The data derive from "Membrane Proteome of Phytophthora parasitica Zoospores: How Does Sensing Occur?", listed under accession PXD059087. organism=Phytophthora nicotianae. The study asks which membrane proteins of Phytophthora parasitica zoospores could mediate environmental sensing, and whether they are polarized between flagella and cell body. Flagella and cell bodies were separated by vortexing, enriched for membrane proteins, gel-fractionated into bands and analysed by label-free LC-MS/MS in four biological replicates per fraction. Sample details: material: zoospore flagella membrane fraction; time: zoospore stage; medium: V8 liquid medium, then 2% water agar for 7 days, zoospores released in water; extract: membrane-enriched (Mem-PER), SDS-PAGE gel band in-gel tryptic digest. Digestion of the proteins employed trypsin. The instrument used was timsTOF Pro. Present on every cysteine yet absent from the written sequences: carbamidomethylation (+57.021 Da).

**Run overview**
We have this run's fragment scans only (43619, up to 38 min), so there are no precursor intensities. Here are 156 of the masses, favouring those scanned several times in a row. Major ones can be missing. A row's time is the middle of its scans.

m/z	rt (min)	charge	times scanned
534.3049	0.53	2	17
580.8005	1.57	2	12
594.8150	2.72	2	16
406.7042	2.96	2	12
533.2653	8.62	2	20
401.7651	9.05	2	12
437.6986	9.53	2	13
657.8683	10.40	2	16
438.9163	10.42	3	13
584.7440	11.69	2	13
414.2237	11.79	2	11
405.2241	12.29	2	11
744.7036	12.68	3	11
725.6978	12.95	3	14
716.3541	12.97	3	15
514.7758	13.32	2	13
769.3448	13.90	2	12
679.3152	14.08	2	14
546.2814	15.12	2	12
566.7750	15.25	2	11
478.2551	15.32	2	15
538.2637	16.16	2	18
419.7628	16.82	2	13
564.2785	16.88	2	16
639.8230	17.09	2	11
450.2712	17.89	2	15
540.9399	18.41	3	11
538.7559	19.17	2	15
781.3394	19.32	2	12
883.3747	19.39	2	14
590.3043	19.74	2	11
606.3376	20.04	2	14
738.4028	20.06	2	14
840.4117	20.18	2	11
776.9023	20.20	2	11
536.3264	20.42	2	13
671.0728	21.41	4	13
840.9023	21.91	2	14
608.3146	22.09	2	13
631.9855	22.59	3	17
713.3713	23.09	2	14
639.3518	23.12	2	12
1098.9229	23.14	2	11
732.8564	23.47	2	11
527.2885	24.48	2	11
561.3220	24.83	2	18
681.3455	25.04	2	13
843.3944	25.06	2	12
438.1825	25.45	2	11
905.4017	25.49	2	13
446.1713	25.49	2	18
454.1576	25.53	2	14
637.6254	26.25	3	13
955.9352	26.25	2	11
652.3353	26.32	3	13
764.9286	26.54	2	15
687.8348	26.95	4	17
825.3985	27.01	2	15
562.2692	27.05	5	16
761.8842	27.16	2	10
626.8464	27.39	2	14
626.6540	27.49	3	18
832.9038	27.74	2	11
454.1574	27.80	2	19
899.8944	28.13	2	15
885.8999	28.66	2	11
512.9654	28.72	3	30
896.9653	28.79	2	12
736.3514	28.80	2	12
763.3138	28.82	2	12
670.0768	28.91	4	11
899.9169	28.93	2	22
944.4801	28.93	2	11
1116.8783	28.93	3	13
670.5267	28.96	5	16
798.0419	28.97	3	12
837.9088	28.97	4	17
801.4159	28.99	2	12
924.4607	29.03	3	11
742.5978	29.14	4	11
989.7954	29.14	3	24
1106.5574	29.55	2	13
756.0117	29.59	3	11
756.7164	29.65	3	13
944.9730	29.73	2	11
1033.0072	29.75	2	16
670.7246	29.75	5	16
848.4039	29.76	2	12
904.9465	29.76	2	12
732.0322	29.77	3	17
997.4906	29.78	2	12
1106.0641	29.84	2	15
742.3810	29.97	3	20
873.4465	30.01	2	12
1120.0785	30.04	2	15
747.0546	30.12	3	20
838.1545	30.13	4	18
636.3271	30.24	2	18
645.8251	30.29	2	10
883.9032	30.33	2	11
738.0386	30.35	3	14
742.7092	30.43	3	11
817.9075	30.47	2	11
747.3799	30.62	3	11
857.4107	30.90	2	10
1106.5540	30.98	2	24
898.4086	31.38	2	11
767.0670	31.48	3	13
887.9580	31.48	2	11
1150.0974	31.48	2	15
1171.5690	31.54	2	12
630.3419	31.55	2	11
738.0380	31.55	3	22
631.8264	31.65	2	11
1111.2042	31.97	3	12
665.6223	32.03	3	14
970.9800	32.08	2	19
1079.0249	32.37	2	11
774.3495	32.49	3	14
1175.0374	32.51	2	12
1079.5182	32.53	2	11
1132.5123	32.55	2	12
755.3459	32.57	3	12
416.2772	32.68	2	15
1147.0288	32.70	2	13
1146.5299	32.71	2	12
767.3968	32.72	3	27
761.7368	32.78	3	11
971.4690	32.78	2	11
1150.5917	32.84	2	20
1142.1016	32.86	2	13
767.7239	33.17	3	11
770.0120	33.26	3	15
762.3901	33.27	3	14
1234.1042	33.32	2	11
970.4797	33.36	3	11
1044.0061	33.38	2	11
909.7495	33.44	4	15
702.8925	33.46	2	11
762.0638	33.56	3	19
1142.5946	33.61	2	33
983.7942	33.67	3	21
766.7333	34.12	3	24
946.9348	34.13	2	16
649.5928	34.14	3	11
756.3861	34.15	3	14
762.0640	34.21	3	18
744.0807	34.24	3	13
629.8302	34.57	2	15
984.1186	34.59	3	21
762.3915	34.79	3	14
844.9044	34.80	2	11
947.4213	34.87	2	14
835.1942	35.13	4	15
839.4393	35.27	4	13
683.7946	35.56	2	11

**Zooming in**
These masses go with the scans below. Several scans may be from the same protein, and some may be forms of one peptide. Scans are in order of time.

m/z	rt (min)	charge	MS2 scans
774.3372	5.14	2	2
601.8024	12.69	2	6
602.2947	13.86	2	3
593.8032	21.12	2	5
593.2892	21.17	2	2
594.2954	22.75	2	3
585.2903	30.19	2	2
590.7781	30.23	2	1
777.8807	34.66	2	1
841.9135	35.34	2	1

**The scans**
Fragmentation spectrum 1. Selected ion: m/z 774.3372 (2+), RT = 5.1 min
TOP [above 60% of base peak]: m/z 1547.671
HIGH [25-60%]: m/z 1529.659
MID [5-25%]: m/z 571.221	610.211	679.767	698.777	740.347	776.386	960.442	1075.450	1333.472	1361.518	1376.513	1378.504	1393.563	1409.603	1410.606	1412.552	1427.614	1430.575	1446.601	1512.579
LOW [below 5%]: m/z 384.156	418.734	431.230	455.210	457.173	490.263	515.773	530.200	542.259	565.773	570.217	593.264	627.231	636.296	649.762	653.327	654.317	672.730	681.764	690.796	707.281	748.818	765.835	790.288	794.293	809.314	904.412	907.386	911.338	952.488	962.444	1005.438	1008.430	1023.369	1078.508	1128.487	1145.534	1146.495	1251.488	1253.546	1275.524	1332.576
Hits: {"QSGQ(deam)ADGYSYSAANK": 0.55, "Q(deam)SGQADGYSYSAANK": 0.30}
The site of the modification is ambiguous.
Protein: Cytochrome c (AM587_10014614, W2LXK5)
Interpreted peaks, assuming the first: 740.347 = y7, 960.442 = y9, 1075.450 = y10, 765.835 = parent-NH3++, 1146.495 = y11, 1332.576 = y13, 653.327 = y6, 627.231 = b7-H2O, 636.296 = y6-NH3, 790.288 = b8-H2O, 384.156 = b4-H2O, 1128.487 = y11-H2O, 570.217 = b6-H2O, 490.263 = y5, 1275.524 = y12

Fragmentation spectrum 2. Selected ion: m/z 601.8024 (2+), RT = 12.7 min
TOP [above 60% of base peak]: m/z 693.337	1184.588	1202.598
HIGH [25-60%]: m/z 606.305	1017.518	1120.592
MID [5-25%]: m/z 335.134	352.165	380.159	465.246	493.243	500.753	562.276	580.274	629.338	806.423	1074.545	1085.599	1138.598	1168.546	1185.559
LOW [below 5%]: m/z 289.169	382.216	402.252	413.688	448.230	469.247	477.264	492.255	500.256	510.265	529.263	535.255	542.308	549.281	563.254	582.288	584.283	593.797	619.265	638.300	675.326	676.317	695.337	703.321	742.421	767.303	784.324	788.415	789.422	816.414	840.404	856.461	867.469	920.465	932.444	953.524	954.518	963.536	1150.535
Hits: {"QGPNLSGM(ox)INR": 0.99}
Protein: Cytochrome c (AM587_10014614, W2LXK5)
Interpreted peaks: 1202.598 = parent, 693.337 = y6, 1017.518 = y9, 606.305 = y5, 493.243 = b5-NH3, 806.423 = y7, 1074.545 = y10, 629.338 = y6-CH4SO, 380.159 = b4-NH3, 580.274 = b6-NH3, 500.753 = y9-NH3++, 676.317 = y6-NH3, 920.465 = y8, 742.421 = y7-CH4SO, 402.252 = y3, 549.281 = y4, 510.265 = b5, 529.263 = y10-NH3++, 953.524 = y9-CH4SO, 856.461 = y8-CH4SO, 675.326 = y6-H2O, 542.308 = y5-CH4SO, 784.324 = b8-NH3, 492.255 = b5-H2O, 500.256 = y9-H2O++, 788.415 = y7-H2O

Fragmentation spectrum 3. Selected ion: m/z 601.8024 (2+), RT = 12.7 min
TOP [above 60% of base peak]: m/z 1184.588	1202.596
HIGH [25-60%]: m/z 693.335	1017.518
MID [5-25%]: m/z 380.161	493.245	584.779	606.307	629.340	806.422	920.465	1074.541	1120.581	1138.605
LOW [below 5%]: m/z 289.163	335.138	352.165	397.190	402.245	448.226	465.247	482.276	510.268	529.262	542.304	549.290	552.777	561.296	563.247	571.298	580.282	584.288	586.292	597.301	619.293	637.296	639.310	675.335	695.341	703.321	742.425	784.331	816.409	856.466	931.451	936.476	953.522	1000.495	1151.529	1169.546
Same precursor as scan 2 and at about the same time. Recurring here: that scan's b5, y3, y5, y6, y7, y8, y9 and y10.
Hits: {"QGPNLSGM(ox)INR": 0.99}
Protein: Cytochrome c (AM587_10014614, W2LXK5)
Interpreted peaks: 1202.596 = parent, 693.335 = y6, 1017.518 = y9, 606.307 = y5, 806.422 = y7, 493.245 = b5-NH3, 1074.541 = y10, 629.340 = y6-CH4SO, 380.161 = b4-NH3, 920.465 = y8, 1000.495 = y9-NH3, 542.304 = y5-CH4SO, 742.425 = y7-CH4SO, 953.522 = y9-CH4SO, 597.301 = b6, 402.245 = y3, 637.296 = b7-NH3, 510.268 = b5, 289.163 = y2, 529.262 = y10-NH3++, 784.331 = b8-NH3, 856.466 = y8-CH4SO, 482.276 = a5

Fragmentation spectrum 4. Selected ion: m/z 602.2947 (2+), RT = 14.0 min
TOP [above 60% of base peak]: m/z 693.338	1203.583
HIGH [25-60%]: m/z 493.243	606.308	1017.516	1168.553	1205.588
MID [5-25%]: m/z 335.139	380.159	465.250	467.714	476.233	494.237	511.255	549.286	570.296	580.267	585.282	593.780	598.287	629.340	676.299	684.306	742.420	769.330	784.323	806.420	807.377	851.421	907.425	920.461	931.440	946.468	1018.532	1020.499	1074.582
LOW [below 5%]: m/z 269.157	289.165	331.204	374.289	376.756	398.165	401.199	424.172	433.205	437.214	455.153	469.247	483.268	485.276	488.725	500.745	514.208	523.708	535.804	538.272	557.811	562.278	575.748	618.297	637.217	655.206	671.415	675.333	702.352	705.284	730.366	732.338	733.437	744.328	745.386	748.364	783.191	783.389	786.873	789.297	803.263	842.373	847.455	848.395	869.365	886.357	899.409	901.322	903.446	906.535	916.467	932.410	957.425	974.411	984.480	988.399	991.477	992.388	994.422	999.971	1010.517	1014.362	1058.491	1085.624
Compared with scan 2, this peptide measures about 0.98 Da heavier. Recurring here: that scan's y4, y5, y6, y7, y8 and y9. Shifted by that mass: scan 2's b5 to 511.255.
Hits: {"Q(deam)GPNLSGM(ox)INR": 0.90}
Protein: Cytochrome c (AM587_10014614, W2LXK5)
Interpreted peaks: 693.338 = y6, 1203.583 = parent, 1017.516 = y9, 606.308 = y5, 493.243 = b5-H2O, 806.420 = y7, 380.159 = b4-H2O, 920.461 = y8, 593.780 = parent-NH3++, 580.267 = b6-H2O, 570.296 = parent-CH4SO++, 629.340 = y6-CH4SO, 494.237 = b5-NH3, 676.299 = y6-NH3, 742.420 = y7-CH4SO, 598.287 = b6, 784.323 = b8-H2O, 511.255 = b5, 549.286 = y4, 398.165 = b4, 500.745 = y9-NH3++, 675.333 = y6-H2O, 289.165 = y2, 903.446 = y8-NH3

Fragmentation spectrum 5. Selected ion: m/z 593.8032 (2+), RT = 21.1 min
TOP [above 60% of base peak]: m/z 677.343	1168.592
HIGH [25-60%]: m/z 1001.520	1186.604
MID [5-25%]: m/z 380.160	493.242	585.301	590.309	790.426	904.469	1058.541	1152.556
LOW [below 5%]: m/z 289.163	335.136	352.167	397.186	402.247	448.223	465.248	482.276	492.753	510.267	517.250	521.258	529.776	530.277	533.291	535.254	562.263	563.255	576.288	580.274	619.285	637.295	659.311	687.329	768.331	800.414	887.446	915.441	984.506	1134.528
Compared with scan 2, this peptide measures about 16.00 Da lighter. Shared peaks include that scan's b5 and y3. Moved by the same mass: scan 2's y4 to 533.291, y5 to 590.309, y6 to 677.343, y7 to 790.426, y8 to 904.469.
Hits: {"QGPNLSGMINR": 0.99}
Protein: Cytochrome c (AM587_10014614, W2LXK5)
Interpreted peaks: 677.343 = y6, 1186.604 = parent, 1001.520 = y9, 590.309 = y5, 790.426 = y7, 493.242 = b5-NH3, 904.469 = y8, 380.160 = b4-NH3, 1058.541 = y10, 580.274 = b6-NH3, 533.291 = y4, 402.247 = y3, 529.776 = y10++, 887.446 = y8-NH3, 492.753 = y9-NH3++, 521.258 = y10-NH3++, 289.163 = y2, 637.295 = b7-NH3, 768.331 = b8-NH3, 984.506 = y9-NH3, 482.276 = a5, 510.267 = b5, 397.186 = b4

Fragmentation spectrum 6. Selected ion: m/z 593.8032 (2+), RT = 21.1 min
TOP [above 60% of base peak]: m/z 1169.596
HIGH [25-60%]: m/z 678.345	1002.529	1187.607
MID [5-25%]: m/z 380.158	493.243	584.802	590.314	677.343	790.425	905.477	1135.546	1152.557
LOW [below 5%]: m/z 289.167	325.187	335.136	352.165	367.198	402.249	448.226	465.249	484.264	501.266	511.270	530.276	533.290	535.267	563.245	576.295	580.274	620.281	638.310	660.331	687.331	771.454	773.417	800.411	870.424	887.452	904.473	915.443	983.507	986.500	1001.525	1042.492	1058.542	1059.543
The same precursor as scan 5 and at about the same time. Shared peaks include that scan's y3, y4, y5, y6, y7, y8, y9 and y10.
Hits: {"QGPNLSGMINR": 0.99}
Protein: Cytochrome c (AM587_10014614, W2LXK5)
Interpreted peaks: 677.343 = y6, 590.314 = y5, 493.243 = b5-NH3, 790.425 = y7, 380.158 = b4-NH3, 584.802 = parent-H2O++, 402.249 = y3, 501.266 = y9++, 1001.525 = y9, 904.473 = y8, 289.167 = y2, 580.274 = b6-NH3, 533.290 = y4, 887.452 = y8-NH3, 983.507 = y9-H2O, 1058.542 = y10, 325.187 = internal PNL

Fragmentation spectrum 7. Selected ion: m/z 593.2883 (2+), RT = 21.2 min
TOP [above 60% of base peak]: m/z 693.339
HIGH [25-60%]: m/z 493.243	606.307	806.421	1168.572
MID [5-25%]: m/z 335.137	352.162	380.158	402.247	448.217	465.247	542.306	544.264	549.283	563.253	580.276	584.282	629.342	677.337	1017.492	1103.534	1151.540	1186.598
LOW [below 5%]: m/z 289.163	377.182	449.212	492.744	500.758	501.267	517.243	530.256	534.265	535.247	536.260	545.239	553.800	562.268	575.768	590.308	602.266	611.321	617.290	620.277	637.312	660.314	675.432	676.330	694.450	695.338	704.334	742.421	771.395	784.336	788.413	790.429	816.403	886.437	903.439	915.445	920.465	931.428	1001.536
Against scan 2, this peptide measures about 17.03 Da lighter. Shared peaks include scan 2's y3, y4, y5, y6, y7 and y8. Moved by the same mass: scan 2's b5 to 493.243.
Hits: {"(pyro)-QGPNLSGM(ox)INR": 0.99}
Protein: Cytochrome c (AM587_10014614, W2LXK5)
Interpreted peaks: 693.339 = y6, 606.307 = y5, 493.243 = b5, 806.421 = y7, 380.158 = b4, 629.342 = y6-CH4SO, 563.253 = b6-NH3, 465.247 = a5, 580.276 = b6, 402.247 = y3, 352.162 = a4, 549.283 = y4, 584.282 = parent-H2O++, 542.306 = y5-CH4SO, 289.163 = y2, 562.268 = b6-H2O, 742.421 = y7-CH4SO, 788.413 = y7-H2O, 920.465 = y8, 903.439 = y8-NH3, 784.336 = b8

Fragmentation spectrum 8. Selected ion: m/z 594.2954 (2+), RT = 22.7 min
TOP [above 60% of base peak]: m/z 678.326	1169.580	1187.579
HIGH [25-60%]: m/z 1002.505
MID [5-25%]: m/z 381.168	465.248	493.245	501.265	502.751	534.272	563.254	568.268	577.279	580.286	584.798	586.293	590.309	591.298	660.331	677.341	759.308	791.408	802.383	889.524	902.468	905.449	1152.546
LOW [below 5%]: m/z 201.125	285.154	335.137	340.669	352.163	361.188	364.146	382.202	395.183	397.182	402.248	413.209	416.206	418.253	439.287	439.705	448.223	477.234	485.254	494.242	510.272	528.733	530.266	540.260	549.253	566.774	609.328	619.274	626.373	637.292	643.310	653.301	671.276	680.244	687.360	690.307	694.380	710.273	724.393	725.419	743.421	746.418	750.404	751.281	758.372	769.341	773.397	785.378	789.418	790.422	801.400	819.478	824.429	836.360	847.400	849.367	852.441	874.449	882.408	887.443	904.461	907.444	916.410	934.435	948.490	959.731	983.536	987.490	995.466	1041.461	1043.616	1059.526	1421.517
Hits: {"QGPNLSGMIN(deam)R": 0.45}
Protein: Cytochrome c (AM587_10014614, W2LXK5), if the peptide is right
Interpreted peaks: 678.326 = y6, 1187.579 = parent, 1002.505 = y9, 493.245 = b5-NH3, 591.298 = y5, 791.408 = y7, 534.272 = y4, 905.449 = y8, 1059.526 = y10, 397.182 = b4, 530.266 = y10++, 637.292 = b7-NH3, 887.443 = y8-H2O, 510.272 = b5, 773.397 = y7-H2O, 995.466 = b10-H2O

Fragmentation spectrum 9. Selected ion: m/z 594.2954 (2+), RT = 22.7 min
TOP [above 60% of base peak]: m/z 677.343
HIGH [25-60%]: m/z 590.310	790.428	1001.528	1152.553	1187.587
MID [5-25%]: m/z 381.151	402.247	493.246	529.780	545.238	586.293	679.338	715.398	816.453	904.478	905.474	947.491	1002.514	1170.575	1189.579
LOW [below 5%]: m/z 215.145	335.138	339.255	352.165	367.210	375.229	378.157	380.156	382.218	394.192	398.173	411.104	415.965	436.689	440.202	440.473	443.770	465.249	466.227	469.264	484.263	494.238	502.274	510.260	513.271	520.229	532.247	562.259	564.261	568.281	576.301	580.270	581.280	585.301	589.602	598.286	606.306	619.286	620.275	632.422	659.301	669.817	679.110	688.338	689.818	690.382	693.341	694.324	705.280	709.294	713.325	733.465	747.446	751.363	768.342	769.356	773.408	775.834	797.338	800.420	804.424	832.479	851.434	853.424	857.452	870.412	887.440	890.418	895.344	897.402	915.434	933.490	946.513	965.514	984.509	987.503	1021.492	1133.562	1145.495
Compared with scan 5, the neutral mass is about 0.98 Da heavier. The peaks in common include scan 5's y3, y5, y6, y7, y8, y9 and y10++. Shifted by that mass: that scan's b4 to 398.173.
Hits: {"Q(deam)GPNLSGMINR": 0.98}
Protein: Cytochrome c (AM587_10014614, W2LXK5)
Interpreted peaks: 677.343 = y6, 1187.587 = parent, 590.310 = y5, 1001.528 = y9, 790.428 = y7, 493.246 = b5-H2O, 904.478 = y8, 402.247 = y3, 529.780 = y10++, 598.286 = b6, 380.156 = b4-H2O, 887.440 = y8-NH3, 768.342 = b8-H2O, 773.408 = y7-NH3, 585.301 = parent-H2O++, 580.270 = b6-H2O, 984.509 = y9-NH3, 398.173 = b4

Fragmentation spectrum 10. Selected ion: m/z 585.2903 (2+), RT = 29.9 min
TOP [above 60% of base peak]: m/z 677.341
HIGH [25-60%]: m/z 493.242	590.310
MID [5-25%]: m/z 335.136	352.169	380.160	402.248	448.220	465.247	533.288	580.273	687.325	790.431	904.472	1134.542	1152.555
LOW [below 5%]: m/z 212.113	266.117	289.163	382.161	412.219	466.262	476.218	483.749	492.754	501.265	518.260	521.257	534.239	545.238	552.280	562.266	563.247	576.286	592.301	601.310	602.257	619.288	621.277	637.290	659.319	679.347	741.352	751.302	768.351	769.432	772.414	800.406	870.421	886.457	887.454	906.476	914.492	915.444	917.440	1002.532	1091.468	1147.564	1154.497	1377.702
Against scan 7, this peptide measures about 16.00 Da lighter. Shared peaks include scan 7's b4, b5, b6, y2 and y3. Shifted by that mass: that scan's y4 to 533.288, y5 to 590.310, y6 to 677.341, y7 to 790.431, y8 to 904.472.
Hits: {"(pyro)-QGPNLSGMINR": 0.99}
Protein: Cytochrome c (AM587_10014614, W2LXK5)
Interpreted peaks: 677.341 = y6, 590.310 = y5, 493.242 = b5, 790.431 = y7, 380.160 = b4, 402.248 = y3, 904.472 = y8, 465.247 = a5, 580.273 = b6, 533.288 = y4, 563.247 = b6-NH3, 619.288 = b7-H2O, 772.414 = y7-H2O, 887.454 = y8-NH3, 751.302 = b8-NH3, 576.286 = parent-H2O++, 266.117 = b3, 562.266 = b6-H2O, 637.290 = b7, 289.163 = y2, 492.754 = y9-NH3++, 552.280 = a6, 501.265 = y9++, 476.218 = b5-NH3, 412.219 = internal PNLS, 886.457 = y8-H2O, 521.257 = y10-NH3++

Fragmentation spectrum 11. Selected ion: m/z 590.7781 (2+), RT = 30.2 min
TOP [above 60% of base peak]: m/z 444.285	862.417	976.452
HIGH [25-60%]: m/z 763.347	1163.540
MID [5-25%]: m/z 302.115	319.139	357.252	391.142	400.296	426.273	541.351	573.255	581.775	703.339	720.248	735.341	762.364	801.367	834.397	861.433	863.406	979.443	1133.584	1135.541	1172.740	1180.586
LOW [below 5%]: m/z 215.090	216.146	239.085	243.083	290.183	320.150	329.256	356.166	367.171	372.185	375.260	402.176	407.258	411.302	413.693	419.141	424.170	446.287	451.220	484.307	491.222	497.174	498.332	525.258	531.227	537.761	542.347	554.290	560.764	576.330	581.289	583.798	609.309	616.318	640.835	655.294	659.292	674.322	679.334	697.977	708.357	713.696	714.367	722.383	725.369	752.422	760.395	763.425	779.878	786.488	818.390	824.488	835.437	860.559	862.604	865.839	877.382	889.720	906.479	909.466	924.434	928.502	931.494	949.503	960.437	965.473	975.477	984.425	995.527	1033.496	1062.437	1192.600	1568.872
Hits: unassigned

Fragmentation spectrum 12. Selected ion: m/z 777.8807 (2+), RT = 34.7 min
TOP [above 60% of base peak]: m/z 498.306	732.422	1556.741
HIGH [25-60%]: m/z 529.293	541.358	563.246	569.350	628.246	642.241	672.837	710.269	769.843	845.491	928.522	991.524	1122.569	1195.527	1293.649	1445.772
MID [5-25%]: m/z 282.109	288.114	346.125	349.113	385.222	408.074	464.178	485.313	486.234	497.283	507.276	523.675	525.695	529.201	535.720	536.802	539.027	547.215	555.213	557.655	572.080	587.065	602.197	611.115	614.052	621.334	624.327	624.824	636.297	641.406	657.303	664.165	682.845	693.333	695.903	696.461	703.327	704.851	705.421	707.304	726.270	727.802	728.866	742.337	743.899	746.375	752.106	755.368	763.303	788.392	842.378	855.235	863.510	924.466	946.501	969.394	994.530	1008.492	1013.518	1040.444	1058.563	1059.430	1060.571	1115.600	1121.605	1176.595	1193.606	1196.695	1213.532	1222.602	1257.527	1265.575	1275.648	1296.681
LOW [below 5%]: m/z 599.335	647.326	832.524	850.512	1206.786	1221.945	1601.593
Hits: {"RDLIAYLM(ox)EATNE": 0.50}
Protein: Cytochrome c (AM587_10014614, W2LXK5), if the peptide is right
Interpreted peaks: 498.306 = b4, 845.491 = b7, 569.350 = b5, 1293.649 = b11, 710.269 = y6, 969.394 = y8-NH3, 1275.648 = b11-H2O, 346.125 = y3-NH3, 1040.444 = y9-NH3, 385.222 = b3, 647.326 = b11++

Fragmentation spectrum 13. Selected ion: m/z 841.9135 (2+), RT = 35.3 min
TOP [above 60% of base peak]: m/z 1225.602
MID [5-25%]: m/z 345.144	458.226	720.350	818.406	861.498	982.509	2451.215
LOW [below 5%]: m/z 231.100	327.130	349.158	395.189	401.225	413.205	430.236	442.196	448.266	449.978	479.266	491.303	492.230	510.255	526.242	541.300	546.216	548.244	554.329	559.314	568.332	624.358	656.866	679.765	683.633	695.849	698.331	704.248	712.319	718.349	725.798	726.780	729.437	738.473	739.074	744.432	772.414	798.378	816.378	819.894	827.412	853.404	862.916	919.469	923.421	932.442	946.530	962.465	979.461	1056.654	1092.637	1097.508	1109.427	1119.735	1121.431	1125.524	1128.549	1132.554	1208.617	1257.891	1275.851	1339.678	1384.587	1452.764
Hits: {"TENIPFYPYFYTK": 0.99}
Protein: Cytochrome b (cob, A0A222AK31)
Interpreted peaks: 1225.602 = y9, 345.144 = b3, 458.226 = b4, 818.406 = y6, 1128.549 = y8, 1125.524 = b9, 962.465 = b8, 718.349 = y11-NH3++, 327.130 = b3-H2O, 231.100 = b2

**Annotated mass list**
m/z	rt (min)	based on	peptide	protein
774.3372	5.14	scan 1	QSGQ(deam)ADGYSYSAANK (site uncertain)	Cytochrome c (W2LXK5)
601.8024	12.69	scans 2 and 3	QGPNLSGM(ox)INR	Cytochrome c (W2LXK5)
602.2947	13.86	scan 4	Q(deam)GPNLSGM(ox)INR	Cytochrome c (W2LXK5)
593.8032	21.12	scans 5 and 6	QGPNLSGMINR	Cytochrome c (W2LXK5)
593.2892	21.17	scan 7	(pyro)-QGPNLSGM(ox)INR	Cytochrome c (W2LXK5)
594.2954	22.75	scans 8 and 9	Q(deam)GPNLSGMINR	Cytochrome c (W2LXK5)
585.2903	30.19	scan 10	(pyro)-QGPNLSGMINR	Cytochrome c (W2LXK5)
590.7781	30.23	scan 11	unknown	-
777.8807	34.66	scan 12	RDLIAYLM(ox)EATNE (uncertain)	Cytochrome c (W2LXK5), if the peptide is right
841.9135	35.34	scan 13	TENIPFYPYFYTK	cob

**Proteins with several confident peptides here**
- Scans 1, 2, 3, 4, 5, 6, 7, 9 and 10: 2 peptides of Cytochrome c (AM587_10014614, W2LXK5). These scans cover residues 36-61 of its 112 residues. Scans 8 and 12 may belong here too.